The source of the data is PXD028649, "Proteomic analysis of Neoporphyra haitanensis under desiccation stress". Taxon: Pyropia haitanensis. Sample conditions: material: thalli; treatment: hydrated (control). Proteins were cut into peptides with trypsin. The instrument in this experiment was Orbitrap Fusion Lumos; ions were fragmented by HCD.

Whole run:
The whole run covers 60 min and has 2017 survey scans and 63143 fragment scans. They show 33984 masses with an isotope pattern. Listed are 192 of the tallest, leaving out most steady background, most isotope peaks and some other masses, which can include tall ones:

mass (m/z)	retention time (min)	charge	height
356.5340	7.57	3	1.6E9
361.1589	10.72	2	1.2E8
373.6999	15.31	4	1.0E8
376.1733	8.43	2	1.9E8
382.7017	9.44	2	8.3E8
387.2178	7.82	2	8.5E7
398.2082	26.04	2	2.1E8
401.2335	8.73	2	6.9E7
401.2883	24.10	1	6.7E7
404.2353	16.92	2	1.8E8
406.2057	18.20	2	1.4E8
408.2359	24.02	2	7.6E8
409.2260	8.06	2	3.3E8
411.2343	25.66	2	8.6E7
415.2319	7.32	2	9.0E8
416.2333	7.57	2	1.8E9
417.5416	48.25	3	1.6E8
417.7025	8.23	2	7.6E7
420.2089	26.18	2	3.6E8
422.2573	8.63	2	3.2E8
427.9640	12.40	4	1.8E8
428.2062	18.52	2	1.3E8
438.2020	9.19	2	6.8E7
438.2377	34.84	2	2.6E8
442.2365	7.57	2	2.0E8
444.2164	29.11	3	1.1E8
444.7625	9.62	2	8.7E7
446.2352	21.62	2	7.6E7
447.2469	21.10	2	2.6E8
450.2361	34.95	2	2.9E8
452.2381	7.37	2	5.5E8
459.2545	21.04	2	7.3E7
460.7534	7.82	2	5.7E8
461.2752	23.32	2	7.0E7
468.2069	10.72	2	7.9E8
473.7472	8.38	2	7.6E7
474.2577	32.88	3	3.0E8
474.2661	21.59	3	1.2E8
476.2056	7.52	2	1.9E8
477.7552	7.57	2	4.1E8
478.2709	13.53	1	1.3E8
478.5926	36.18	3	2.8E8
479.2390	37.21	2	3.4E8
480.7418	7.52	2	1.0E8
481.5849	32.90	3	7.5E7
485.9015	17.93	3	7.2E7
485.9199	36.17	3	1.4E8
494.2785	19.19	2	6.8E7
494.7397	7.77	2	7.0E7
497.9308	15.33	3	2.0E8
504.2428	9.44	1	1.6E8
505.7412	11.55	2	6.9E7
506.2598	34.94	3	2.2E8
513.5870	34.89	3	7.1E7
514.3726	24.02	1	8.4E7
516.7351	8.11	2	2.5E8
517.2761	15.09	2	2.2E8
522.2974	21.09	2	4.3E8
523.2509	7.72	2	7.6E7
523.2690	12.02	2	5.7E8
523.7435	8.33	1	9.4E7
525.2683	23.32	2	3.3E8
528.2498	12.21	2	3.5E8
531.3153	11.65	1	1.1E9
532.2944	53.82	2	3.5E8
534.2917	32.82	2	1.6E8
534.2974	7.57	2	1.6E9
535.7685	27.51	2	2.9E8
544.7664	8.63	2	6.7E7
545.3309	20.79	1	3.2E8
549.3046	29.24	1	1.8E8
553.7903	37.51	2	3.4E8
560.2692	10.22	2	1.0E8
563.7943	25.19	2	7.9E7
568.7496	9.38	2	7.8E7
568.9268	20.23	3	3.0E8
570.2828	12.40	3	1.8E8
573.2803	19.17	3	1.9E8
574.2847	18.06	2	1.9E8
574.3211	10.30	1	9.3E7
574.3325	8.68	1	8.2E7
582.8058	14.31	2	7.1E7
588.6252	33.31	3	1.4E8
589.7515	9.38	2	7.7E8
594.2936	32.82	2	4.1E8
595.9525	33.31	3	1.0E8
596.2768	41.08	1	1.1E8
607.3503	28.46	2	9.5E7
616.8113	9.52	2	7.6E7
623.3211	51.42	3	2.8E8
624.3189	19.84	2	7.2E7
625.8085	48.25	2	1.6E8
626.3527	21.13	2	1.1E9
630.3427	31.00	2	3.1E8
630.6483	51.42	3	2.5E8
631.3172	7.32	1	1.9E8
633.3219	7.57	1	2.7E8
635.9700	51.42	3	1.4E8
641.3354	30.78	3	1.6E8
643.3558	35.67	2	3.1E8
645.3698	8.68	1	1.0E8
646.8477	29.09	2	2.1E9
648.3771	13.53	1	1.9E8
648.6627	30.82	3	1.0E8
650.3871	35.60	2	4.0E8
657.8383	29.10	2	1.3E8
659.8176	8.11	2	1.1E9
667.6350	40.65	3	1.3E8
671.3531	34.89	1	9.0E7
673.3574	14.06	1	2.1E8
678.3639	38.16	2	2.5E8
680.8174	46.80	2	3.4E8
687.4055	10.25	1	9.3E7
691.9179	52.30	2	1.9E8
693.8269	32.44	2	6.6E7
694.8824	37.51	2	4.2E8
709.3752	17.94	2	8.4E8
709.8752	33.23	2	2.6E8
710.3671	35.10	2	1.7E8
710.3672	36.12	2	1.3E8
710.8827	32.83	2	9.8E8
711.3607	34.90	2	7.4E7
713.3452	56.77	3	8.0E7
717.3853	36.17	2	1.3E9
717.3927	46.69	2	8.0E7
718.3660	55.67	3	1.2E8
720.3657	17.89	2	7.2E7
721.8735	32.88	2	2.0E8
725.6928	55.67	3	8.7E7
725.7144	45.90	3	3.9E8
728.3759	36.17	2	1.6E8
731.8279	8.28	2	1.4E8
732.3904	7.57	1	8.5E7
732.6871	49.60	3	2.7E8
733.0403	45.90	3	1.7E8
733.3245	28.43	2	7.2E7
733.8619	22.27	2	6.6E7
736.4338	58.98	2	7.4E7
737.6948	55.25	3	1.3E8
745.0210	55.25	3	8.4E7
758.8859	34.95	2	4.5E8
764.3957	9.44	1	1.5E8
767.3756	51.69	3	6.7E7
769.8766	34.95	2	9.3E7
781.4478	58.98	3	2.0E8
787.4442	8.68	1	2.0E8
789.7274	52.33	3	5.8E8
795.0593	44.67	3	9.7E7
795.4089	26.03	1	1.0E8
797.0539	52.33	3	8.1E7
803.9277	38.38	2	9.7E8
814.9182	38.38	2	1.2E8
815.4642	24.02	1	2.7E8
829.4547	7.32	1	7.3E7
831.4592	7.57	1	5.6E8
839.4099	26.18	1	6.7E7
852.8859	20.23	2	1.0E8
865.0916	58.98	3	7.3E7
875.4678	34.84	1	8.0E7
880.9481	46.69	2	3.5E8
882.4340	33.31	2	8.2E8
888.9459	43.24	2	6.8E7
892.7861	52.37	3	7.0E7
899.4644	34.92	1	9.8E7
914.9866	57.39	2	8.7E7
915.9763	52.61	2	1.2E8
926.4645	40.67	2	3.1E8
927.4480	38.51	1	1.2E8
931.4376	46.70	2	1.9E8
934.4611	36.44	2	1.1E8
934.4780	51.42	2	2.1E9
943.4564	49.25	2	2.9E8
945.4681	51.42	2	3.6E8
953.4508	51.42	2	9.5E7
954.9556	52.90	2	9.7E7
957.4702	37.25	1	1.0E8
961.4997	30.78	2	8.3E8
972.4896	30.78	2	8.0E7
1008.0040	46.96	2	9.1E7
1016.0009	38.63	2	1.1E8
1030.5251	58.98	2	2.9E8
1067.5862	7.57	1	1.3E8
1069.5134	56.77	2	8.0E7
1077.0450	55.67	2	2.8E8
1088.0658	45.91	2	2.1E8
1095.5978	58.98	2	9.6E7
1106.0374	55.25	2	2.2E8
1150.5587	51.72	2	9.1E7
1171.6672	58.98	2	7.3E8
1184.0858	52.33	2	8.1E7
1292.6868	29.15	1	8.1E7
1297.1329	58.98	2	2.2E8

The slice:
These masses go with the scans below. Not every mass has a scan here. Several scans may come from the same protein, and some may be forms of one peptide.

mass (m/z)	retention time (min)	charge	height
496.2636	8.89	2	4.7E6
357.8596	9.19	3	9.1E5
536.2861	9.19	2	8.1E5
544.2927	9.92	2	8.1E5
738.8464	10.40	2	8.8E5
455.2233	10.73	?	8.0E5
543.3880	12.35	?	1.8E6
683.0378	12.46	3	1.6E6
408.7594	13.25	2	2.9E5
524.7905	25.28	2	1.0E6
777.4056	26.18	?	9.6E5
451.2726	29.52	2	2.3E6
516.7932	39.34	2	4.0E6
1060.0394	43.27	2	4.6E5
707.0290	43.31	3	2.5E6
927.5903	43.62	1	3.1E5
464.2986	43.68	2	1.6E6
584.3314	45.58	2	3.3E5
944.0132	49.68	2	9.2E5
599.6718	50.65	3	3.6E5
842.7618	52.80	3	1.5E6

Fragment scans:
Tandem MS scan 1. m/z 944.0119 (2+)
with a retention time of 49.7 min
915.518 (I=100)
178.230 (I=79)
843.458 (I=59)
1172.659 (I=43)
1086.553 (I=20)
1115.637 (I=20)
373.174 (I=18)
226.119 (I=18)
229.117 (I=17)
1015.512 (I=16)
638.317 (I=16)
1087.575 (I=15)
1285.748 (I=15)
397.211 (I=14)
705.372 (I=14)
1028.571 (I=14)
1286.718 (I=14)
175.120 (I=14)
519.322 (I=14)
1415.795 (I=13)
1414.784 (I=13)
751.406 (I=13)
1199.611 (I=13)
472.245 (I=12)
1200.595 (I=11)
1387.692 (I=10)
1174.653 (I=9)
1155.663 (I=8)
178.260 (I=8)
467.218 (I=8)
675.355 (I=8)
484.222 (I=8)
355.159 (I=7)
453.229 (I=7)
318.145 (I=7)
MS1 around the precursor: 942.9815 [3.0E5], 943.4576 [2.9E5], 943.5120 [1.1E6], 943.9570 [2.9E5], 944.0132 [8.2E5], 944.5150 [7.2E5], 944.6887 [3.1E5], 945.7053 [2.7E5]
Candidate: GSVEVELGSIPLGESATIK isolated at M+1 - highly likely
From: Uncharacterized protein (I4F81_007814, A0ACC3C6B8, Pyropia yezoensis)
Matched peaks: {"b(3)-H2O": 226.12, "b(4)-H2O": 355.16, "b(4)": 373.17, "internal PLGE": 397.21, "b(5)": 472.25, "y(5)": 519.32, "y(7)": 705.37, "y(9)": 915.52, "y(11)": 1115.64, "y(12)": 1172.66, "y(13)": 1285.75, "y(14)": 1414.78, "y(14) M+1": 1415.80}

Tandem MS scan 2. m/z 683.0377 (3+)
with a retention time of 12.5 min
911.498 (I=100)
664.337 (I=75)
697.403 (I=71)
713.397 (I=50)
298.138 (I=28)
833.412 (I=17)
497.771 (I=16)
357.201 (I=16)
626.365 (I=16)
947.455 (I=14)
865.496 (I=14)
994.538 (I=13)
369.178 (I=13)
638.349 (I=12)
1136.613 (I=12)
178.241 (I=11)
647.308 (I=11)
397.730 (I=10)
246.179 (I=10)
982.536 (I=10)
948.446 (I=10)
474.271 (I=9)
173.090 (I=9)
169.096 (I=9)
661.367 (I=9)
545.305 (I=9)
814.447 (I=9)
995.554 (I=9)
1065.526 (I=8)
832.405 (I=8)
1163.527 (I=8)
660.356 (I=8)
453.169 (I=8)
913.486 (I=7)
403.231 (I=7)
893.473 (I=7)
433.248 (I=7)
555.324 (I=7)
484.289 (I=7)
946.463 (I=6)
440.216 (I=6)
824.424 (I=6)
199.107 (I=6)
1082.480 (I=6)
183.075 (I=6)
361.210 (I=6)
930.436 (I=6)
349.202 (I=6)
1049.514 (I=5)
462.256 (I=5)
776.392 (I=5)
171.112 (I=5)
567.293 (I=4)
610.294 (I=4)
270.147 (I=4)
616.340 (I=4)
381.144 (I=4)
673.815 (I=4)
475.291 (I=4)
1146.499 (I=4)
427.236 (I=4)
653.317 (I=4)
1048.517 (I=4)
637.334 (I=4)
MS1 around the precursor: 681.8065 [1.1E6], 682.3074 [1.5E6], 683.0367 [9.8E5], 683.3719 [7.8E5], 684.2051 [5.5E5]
Candidate: AAAAAPAAGAPATAAPATAPAGAGAK isolated at M+2 - about even
From: Uncharacterized protein (I4F81_011669, A0ACC3CG86, Pyropia yezoensis), if the peptide is right
Matched peaks: {"y(5)": 403.23, "y(6)": 474.27, "y(10)": 814.45, "y(11)": 911.50, "y(12)": 982.54, "y(14)-H2O": 1136.61}

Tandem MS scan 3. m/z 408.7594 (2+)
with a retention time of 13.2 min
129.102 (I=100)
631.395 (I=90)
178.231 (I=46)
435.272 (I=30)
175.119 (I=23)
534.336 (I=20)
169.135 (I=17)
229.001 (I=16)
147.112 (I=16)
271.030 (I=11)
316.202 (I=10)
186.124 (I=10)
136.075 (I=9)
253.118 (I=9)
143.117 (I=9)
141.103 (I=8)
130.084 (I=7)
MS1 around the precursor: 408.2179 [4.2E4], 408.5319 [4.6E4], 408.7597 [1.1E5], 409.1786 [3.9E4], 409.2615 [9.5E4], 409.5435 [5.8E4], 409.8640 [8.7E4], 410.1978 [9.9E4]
Candidate: GKPVFIR - more likely than not
From: Uncharacterized protein (I4F81_007814, A0ACC3C6B8, Pyropia yezoensis), if the peptide is right
Matched peaks: {"y(1)": 175.12, "b(2)": 186.12, "y(5)++": 316.20, "y(3)": 435.27, "y(4)": 534.34, "y(5)": 631.40}

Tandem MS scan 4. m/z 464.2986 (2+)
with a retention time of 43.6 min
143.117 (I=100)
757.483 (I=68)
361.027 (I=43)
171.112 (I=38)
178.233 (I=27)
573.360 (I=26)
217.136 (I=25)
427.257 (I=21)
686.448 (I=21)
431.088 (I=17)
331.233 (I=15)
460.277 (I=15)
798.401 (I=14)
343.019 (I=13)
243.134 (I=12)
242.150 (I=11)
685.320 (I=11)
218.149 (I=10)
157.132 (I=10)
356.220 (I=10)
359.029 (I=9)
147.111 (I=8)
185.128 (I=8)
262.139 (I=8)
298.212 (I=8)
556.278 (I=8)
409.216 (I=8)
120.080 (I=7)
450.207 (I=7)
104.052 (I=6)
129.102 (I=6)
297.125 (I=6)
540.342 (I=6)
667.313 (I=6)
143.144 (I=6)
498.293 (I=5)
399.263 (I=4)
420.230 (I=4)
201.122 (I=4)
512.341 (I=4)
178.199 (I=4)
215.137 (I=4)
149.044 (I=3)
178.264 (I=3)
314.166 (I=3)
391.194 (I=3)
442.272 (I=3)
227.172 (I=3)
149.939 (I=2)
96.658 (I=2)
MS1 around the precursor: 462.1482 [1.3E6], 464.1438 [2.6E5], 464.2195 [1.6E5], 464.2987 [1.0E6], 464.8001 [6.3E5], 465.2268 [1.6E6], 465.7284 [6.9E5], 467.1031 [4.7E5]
Candidate: AVALLELAK - almost certain
From: ATP synthase subunit delta, chloroplastic (atpD, M9PRZ7, Pyropia haitanensis)
Matched peaks: {"y(1)-H2O": 129.10, "a(2)": 143.12, "y(1)": 147.11, "internal AL-CO": 157.13, "b(2)": 171.11, "internal AL": 185.13, "y(2)-NH3": 201.12, "internal LE-CO": 215.14, "y(2)": 218.15, "b(3)": 242.15, "internal LE": 243.13, "internal ALL": 298.21, "y(3)": 331.23, "internal LLE": 356.22, "internal ALLE": 427.26, "y(4)-H2O": 442.27, "y(4)": 460.28, "y(5)": 573.36, "y(6)": 686.45, "y(7)": 757.48}

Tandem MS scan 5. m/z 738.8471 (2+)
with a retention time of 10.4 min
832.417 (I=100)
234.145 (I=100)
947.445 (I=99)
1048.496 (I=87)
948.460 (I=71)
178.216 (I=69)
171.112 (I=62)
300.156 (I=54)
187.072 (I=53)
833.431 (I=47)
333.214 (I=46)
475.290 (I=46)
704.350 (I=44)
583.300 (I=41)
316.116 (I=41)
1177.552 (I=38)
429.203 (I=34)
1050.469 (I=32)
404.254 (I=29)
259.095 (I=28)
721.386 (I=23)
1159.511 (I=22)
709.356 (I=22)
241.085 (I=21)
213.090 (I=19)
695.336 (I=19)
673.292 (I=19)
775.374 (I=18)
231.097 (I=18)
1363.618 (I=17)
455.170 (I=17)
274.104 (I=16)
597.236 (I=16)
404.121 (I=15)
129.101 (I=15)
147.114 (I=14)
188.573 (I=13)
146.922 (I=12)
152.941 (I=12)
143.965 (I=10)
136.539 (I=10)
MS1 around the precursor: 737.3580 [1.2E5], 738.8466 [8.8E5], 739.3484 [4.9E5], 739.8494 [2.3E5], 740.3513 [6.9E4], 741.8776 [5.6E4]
Candidate: LGEETDGANDAAVSK - almost certain
From: Uncharacterized protein (I4F81_008844, A0ACC3C867, Pyropia yezoensis)
Matched peaks: {"y(1)": 147.11, "b(2)": 171.11, "internal GE": 187.07, "internal ET-H2O": 213.09, "internal ET": 231.10, "y(2)": 234.15, "internal EE-H2O": 241.09, "internal EE": 259.10, "internal TDG": 274.10, "b(3)": 300.16, "internal GEE": 316.12, "y(3)": 333.21, "y(4)": 404.25, "b(4)": 429.20, "y(5)": 475.29, "y(14)-H2O++": 673.29, "y(7)": 704.35, "y(9)": 832.42, "y(10)": 947.45, "y(11)": 1048.50, "y(12)-H2O": 1159.51, "y(12)": 1177.55, "y(14)": 1363.62}

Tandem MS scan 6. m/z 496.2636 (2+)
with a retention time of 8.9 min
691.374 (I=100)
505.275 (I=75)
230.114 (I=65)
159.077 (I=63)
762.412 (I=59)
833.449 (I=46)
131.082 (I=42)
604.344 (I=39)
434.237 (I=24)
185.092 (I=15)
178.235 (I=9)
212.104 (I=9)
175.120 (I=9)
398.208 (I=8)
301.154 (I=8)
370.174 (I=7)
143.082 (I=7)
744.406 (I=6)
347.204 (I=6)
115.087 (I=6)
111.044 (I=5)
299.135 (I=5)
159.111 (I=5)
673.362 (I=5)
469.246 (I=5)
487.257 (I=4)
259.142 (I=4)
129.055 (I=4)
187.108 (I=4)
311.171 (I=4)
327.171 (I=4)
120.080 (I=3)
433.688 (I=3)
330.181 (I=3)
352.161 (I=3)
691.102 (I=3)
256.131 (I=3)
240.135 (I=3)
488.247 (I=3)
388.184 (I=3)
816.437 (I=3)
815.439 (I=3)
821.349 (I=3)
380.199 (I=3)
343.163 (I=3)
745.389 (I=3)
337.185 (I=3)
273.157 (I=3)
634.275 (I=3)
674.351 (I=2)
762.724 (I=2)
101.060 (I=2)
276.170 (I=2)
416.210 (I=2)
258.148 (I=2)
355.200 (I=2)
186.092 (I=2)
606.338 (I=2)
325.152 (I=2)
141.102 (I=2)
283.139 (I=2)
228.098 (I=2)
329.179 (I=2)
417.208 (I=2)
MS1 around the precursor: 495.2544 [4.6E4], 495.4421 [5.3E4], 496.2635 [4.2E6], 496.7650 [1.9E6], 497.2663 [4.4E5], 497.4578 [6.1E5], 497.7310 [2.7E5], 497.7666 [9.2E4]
Candidate: SAAASVASATR - almost certain
From: Uncharacterized protein (I4F81_005322, A0ACC3BXU6, Pyropia yezoensis)
Matched peaks: {"internal AA-CO": 115.09, "a(2)": 131.08, "internal AA": 143.08, "b(2)": 159.08, "y(1)": 175.12, "internal SV": 187.11, "b(3)-H2O": 212.10, "b(3)": 230.11, "internal ASV-H2O": 240.14, "internal ASV": 258.15, "y(2)-NH3": 259.14, "a(4)": 273.16, "y(2)": 276.17, "b(4)-H2O": 283.14, "b(4)": 301.15, "y(3)-NH3": 330.18, "y(7)-H2O++": 337.19, "y(3)": 347.20, "b(5)-H2O": 370.17, "b(5)": 388.18, "y(4)-NH3": 417.21, "y(4)": 434.24, "b(6)-H2O": 469.25, "b(6)": 487.26, "y(5)-NH3": 488.25, "y(5)": 505.28, "y(6)": 604.34, "y(7)-H2O": 673.36, "y(7)-NH3": 674.35, "y(7)": 691.37, "y(8)-H2O": 744.41, "y(8)-NH3": 745.39, "y(8)": 762.41, "y(9)-H2O": 815.44, "y(9)-H2O M+1": 816.44, "y(9)": 833.45}

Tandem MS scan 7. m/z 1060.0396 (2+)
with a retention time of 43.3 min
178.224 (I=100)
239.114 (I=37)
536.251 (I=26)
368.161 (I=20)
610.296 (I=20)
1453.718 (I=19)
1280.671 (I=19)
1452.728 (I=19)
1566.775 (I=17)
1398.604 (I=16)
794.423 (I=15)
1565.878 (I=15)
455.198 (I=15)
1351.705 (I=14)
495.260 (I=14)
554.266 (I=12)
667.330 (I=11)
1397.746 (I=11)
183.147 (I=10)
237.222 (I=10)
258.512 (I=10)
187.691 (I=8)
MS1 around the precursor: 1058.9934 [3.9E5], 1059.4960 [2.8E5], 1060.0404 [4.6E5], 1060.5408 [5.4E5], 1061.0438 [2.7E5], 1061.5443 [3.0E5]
Candidate: none found

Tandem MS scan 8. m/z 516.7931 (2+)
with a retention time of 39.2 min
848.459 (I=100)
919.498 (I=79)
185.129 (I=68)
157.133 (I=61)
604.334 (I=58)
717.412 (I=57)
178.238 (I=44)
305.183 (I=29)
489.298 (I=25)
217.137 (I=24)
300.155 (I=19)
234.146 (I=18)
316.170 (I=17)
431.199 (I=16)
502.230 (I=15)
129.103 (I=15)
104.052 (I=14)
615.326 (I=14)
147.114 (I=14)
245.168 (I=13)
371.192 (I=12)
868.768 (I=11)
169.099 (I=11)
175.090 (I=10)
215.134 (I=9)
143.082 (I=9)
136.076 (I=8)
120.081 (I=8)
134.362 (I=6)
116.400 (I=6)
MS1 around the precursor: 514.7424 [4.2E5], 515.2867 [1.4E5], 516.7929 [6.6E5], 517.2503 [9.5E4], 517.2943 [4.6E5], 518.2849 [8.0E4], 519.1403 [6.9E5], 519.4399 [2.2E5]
Candidate: IAMLDAIASK - almost certain
From: ATP synthase subunit delta, chloroplastic (atpD, M9PRZ7, Pyropia haitanensis)
Matched peaks: {"Imm-M": 104.05, "y(1)-H2O": 129.10, "y(1)": 147.11, "a(2)": 157.13, "b(2)": 185.13, "y(2)": 234.15, "internal LDA": 300.16, "y(3)": 305.18, "b(3)": 316.17, "internal DAIA": 371.19, "internal AMLD": 431.20, "y(5)": 489.30, "y(6)": 604.33, "b(6)": 615.33, "y(7)": 717.41, "y(8)": 848.46, "y(9)": 919.50}

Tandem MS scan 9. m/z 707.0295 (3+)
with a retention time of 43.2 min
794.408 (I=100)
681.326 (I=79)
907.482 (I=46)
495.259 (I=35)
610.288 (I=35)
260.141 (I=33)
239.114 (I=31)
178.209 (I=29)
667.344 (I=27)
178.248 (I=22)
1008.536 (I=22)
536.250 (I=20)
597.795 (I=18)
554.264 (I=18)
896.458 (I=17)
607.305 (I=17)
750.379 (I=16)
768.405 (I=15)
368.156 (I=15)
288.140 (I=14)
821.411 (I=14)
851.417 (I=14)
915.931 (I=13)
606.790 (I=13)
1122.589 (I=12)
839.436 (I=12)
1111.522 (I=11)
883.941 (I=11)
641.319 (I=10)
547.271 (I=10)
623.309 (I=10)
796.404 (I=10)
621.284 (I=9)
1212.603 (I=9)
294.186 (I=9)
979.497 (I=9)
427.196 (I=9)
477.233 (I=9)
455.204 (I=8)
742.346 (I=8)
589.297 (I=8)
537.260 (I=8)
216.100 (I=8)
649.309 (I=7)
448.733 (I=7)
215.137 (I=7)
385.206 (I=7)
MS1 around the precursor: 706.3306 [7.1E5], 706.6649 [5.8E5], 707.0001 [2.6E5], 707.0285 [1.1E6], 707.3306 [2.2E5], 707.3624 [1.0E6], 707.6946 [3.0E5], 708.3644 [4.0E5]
Candidate: SHE(+14.02)SVLTAGTNTLLADGGSFK - about even
From: Uncharacterized protein (I4F81_006862, A0ACC3C2F2, Pyropia yezoensis), if the peptide is right
Matched peaks: {"internal TN": 216.10, "y(2)": 294.19, "b(3)": 368.16, "b(9)++": 448.73, "y(5)": 495.26, "b(5)-H2O": 536.25, "b(11)-H2O++": 547.27, "b(5)": 554.26, "b(12)-H2O++": 597.80, "b(12)++": 606.79, "y(6)": 610.29, "b(6)": 667.34, "y(7)": 681.33, "b(7)-H2O": 750.38, "b(7)": 768.41, "y(8)": 794.41, "b(8)-H2O": 821.41, "b(8)": 839.44, "b(9)": 896.46, "y(9)": 907.48, "b(10)-H2O": 979.50, "y(10)": 1008.54, "b(11)": 1111.52, "y(11)": 1122.59, "b(12)": 1212.60}

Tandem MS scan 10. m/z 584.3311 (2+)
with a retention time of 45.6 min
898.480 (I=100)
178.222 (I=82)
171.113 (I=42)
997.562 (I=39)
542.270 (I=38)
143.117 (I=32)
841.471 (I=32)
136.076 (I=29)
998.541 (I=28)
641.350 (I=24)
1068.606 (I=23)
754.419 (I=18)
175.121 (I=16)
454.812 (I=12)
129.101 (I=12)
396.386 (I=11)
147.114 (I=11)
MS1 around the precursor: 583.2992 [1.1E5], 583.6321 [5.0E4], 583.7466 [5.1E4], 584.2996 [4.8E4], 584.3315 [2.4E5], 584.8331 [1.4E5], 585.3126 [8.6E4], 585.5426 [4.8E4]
Candidate: VAVGSLVGFYR - almost certain
From: Uncharacterized protein (I4F81_008844, A0ACC3C867, Pyropia yezoensis)
Matched peaks: {"Imm-Y": 136.08, "a(2)": 143.12, "b(2)": 171.11, "y(1)": 175.12, "y(4)": 542.27, "y(5)": 641.35, "y(6)": 754.42, "y(7)": 841.47, "y(8)": 898.48, "y(9)": 997.56, "y(10)": 1068.61}

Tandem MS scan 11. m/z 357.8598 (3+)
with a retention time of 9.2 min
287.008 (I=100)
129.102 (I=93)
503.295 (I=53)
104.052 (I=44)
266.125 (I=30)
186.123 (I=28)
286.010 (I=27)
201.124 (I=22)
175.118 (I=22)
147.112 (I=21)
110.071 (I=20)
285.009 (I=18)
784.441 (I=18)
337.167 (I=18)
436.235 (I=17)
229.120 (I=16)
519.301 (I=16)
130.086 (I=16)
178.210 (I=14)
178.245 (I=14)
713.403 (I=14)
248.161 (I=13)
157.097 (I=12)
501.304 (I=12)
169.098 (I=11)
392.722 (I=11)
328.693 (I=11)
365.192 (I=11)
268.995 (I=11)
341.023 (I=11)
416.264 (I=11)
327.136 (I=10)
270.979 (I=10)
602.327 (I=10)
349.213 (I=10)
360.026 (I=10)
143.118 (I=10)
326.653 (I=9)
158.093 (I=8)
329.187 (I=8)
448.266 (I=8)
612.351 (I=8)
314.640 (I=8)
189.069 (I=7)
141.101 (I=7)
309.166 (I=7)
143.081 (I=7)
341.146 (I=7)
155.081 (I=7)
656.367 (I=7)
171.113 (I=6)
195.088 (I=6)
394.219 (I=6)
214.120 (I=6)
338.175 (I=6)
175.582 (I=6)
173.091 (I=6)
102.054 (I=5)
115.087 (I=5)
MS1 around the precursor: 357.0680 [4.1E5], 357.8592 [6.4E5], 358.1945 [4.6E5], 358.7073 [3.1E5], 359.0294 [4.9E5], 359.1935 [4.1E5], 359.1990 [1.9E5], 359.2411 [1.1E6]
Candidate: MGVAGHAVTTK - almost certain
From: Uncharacterized protein (I4F81_006862, A0ACC3C2F2, Pyropia yezoensis)
Matched peaks: {"Imm-M": 104.05, "Imm-H": 110.07, "y(1)-H2O": 129.10, "y(1)-NH3": 130.09, "y(1)": 147.11, "b(2)": 189.07, "y(2)": 248.16, "internal AGH": 266.13, "y(6)++": 328.69, "internal AGHA": 337.17, "y(3)": 349.21, "y(8)++": 392.72, "y(5)-H2O": 501.30, "y(6)": 656.37, "y(7)": 713.40, "y(8)": 784.44}

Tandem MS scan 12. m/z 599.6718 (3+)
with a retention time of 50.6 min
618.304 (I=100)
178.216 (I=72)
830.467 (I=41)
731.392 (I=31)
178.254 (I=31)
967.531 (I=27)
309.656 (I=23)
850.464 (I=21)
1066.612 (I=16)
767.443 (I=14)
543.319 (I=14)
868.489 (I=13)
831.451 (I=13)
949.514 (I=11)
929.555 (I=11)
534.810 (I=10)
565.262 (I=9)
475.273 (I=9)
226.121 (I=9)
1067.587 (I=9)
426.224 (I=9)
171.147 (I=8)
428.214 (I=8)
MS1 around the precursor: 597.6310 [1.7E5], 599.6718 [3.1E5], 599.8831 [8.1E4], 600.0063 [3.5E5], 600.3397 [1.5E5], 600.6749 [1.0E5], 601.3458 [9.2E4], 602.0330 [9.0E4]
Candidate: AEKPDLLTVVLPQSMR - highly likely
From: Uncharacterized protein (I4F81_001924, A0ACC3BNE2, Pyropia yezoensis)
Matched peaks: {"internal PQ": 226.12, "y(5)++": 309.66, "b(8)-NH3++": 426.22, "b(9)-H2O++": 475.27, "y(5)": 618.30, "y(6)": 731.39, "b(7)": 767.44, "y(7)": 830.47, "b(8)-H2O": 850.46, "b(8)": 868.49, "b(9)": 967.53, "b(10)": 1066.61}

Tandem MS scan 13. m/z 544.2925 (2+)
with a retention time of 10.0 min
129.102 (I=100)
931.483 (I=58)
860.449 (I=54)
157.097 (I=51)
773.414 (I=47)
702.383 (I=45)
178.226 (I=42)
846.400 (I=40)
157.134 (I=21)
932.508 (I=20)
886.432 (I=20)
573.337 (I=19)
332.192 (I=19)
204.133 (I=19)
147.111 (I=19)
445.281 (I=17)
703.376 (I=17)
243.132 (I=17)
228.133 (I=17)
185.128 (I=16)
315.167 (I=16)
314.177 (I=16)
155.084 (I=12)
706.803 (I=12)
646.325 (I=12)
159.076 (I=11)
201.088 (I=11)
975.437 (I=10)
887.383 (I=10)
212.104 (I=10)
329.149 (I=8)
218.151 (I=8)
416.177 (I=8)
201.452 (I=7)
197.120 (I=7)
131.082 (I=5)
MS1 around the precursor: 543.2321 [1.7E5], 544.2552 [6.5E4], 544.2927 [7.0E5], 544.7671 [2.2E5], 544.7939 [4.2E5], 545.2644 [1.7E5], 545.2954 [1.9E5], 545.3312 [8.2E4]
Candidate: GVASAEQIQGK - almost certain
From: Uncharacterized protein (I4F81_005374, A0ACC3BY25, Pyropia yezoensis)
Matched peaks: {"a(2)": 129.10, "internal AS-CO": 131.08, "y(1)": 147.11, "b(2)": 157.10, "internal AS": 159.08, "internal AE": 201.09, "y(2)": 204.13, "b(3)": 228.13, "b(4)": 315.17, "y(3)": 332.19, "internal SAEQ": 416.18, "y(4)": 445.28, "y(5)": 573.34, "y(6)": 702.38, "y(7)": 773.41, "y(8)": 860.45, "y(9)": 931.48}

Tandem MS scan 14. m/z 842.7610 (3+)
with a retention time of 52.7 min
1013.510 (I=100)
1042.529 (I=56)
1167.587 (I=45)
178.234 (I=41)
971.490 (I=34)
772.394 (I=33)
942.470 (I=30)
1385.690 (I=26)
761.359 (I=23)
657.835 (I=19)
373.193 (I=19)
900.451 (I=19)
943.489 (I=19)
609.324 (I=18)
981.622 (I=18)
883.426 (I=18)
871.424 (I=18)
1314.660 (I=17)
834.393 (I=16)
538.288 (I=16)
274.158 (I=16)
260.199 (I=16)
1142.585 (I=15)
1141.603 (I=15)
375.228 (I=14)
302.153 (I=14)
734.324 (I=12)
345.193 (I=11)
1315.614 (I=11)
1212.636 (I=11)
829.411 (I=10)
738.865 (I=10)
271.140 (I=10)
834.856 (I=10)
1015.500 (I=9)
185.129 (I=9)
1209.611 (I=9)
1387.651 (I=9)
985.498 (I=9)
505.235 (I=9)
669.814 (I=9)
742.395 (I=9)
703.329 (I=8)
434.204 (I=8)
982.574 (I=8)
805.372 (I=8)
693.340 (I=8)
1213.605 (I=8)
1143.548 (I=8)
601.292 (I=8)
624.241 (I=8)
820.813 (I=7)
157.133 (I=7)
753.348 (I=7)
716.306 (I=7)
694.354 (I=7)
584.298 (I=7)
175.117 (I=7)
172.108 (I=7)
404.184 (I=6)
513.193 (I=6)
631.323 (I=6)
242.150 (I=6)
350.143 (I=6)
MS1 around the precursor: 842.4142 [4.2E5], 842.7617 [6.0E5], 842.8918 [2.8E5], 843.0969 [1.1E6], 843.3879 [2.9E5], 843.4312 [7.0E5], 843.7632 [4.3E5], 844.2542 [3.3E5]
Candidate: ALLSYGHEAAPGFAVAAQYAYDLK - almost certain
From: Uncharacterized protein (I4F81_006862, A0ACC3C2F2, Pyropia yezoensis)
Matched peaks: {"a(2)": 157.13, "b(2)": 185.13, "internal AVA": 242.15, "y(2)": 260.20, "internal AAQ": 271.14, "internal PGF": 302.15, "internal APGF": 373.19, "y(3)": 375.23, "internal AAQY": 434.20, "y(4)": 538.29, "b(12)++": 584.30, "y(5)": 609.32, "b(13)++": 657.84, "b(14)++": 693.34, "b(7)": 742.40, "y(6)": 772.39, "b(8)": 871.42, "y(7)-NH3": 883.43, "y(7)": 900.45, "b(9)": 942.47, "y(8)": 971.49, "b(10)": 1013.51, "y(9)": 1042.53, "y(10)": 1141.60, "b(12)": 1167.59, "y(11)": 1212.64, "b(13)": 1314.66, "b(14)": 1385.69}

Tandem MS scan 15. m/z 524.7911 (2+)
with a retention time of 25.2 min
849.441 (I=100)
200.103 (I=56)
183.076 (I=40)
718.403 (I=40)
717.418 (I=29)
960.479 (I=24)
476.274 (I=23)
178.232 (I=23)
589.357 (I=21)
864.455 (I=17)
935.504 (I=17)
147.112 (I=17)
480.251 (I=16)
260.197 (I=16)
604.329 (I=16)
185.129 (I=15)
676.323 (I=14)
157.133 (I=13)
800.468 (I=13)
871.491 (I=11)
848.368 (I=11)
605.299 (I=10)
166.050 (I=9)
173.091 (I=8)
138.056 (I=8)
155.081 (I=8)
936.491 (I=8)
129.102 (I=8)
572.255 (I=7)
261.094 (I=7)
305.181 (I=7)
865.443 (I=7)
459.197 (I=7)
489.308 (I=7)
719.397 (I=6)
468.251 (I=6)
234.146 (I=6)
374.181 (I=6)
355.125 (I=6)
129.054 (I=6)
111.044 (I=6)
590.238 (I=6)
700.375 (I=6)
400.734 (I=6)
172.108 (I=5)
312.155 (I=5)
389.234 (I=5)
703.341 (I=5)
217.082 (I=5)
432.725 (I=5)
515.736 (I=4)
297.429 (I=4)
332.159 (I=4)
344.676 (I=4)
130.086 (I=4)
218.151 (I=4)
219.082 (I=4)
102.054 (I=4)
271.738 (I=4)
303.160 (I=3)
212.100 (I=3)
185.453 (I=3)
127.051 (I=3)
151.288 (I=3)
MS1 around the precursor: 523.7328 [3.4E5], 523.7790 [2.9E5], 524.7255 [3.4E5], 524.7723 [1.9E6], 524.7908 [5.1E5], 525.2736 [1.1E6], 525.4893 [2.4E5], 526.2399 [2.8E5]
Relative to scan 8, the neutral mass is about 16.00 Da heavier. Recurring here: scan 8's b(2), y(1), y(2), y(3), y(5), y(6) and y(7). Moved by the same mass: that scan's b(3) to 332.16, y(8) to 864.46, y(9) to 935.50.
Candidate: IAM(+15.99)LDAIASK - almost certain
From: ATP synthase subunit delta, chloroplastic (atpD, M9PRZ7, Pyropia haitanensis)
Matched peaks: {"y(1)-H2O": 129.10, "y(1)-NH3": 130.09, "y(1)": 147.11, "a(2)": 157.13, "b(2)": 185.13, "y(2)": 234.15, "y(3)": 305.18, "b(3)": 332.16, "y(8)-CH4SO++": 400.73, "y(8)++": 432.73, "y(9)++": 468.25, "y(5)": 489.31, "y(6)": 604.33, "y(7)-NH3": 700.38, "y(7)": 717.42, "y(8)": 864.46, "y(9)-CH4SO": 871.49, "y(9)": 935.50}
Apparently also in the isolation window: AQMELSEIK [z=2] - b(2) 200.10, y(2) 260.20, y(4) 476.27, y(5) 589.36, y(6) 718.40, y(7) 849.44

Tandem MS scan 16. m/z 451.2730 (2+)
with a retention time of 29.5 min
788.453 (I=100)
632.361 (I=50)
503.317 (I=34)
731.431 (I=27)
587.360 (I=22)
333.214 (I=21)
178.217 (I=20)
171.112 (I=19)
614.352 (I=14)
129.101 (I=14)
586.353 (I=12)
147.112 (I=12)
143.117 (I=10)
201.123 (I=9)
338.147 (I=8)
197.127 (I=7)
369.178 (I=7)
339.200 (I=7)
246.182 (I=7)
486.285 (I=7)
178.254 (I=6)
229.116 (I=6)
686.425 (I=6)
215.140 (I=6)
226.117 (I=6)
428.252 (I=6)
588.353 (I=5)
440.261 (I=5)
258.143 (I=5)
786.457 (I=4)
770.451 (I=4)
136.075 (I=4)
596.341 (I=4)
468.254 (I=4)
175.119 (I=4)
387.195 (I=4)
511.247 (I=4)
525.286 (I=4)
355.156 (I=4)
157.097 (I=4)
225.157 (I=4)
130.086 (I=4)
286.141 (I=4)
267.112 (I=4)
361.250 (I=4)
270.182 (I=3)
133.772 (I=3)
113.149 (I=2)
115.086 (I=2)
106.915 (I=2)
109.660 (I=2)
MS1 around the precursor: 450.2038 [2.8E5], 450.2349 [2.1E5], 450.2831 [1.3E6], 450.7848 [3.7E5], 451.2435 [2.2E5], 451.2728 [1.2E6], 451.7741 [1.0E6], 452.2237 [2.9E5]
Candidate: LGVEGLSVK - almost certain
From: Uncharacterized protein (I4F81_006862, A0ACC3C2F2, Pyropia yezoensis)
Matched peaks: {"y(1)-H2O": 129.10, "y(1)-NH3": 130.09, "a(2)": 143.12, "y(1)": 147.11, "internal GV": 157.10, "b(2)": 171.11, "internal LS": 201.12, "y(4)-NH3++": 215.14, "y(2)": 246.18, "internal GLS": 258.14, "b(3)": 270.18, "internal GVE": 286.14, "y(3)": 333.21, "y(5)": 503.32, "y(6)-H2O": 614.35, "y(6)": 632.36, "y(7)": 731.43, "y(8)": 788.45}

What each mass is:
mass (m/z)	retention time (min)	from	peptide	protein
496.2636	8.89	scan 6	SAAASVASATR	Uncharacterized protein (A0ACC3BXU6)
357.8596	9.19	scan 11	MGVAGHAVTTK	Uncharacterized protein (A0ACC3C2F2)
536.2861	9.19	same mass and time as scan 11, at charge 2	MGVAGHAVTTK	Uncharacterized protein (A0ACC3C2F2)
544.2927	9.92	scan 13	GVASAEQIQGK	Uncharacterized protein (A0ACC3BY25)
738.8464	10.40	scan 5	LGEETDGANDAAVSK	Uncharacterized protein (A0ACC3C867)
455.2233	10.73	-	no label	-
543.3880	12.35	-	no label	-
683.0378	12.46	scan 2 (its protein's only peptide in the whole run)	AAAAAPAAGAPATAAPATAPAGAGAK isolated at M+2 (uncertain)	Uncharacterized protein (A0ACC3CG86), if the peptide is right (rests on one peptide)
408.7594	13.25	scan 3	GKPVFIR (uncertain)	Uncharacterized protein (A0ACC3C6B8), if the peptide is right
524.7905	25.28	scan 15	IAM(+15.99)LDAIASK	atpD
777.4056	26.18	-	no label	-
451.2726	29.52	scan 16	LGVEGLSVK	Uncharacterized protein (A0ACC3C2F2)
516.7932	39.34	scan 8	IAMLDAIASK	atpD
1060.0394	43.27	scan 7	no label	-
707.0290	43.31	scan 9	SHE(+14.02)SVLTAGTNTLLADGGSFK (only a guess)	Uncharacterized protein (A0ACC3C2F2), if the peptide is right
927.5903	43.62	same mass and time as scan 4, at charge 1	AVALLELAK	atpD
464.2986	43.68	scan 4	AVALLELAK	atpD
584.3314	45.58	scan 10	VAVGSLVGFYR	Uncharacterized protein (A0ACC3C867)
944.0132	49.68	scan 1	GSVEVELGSIPLGESATIK isolated at M+1	Uncharacterized protein (A0ACC3C6B8)
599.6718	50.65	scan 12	AEKPDLLTVVLPQSMR	Uncharacterized protein (A0ACC3BNE2)
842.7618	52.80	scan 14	ALLSYGHEAAPGFAVAAQYAYDLK	Uncharacterized protein (A0ACC3C2F2)

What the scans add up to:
- Scans 4, 8 and 15: 2 peptides of ATP synthase subunit delta, chloroplastic (atpD, M9PRZ7, Pyropia haitanensis). These scans cover residues 15-23 and 91-100 of its 186 residues.
- Scans 5 and 10: 2 peptides of Uncharacterized protein (I4F81_008844, A0ACC3C867, Pyropia yezoensis). These scans cover residues 232-242 and 349-363 of its 532 residues.
- Scans 11, 14 and 16: 3 peptides of Uncharacterized protein (I4F81_006862, A0ACC3C2F2, Pyropia yezoensis). These scans cover residues 58-68, 84-92 and 184-207 of its 276 residues. Scan 9 may belong here too.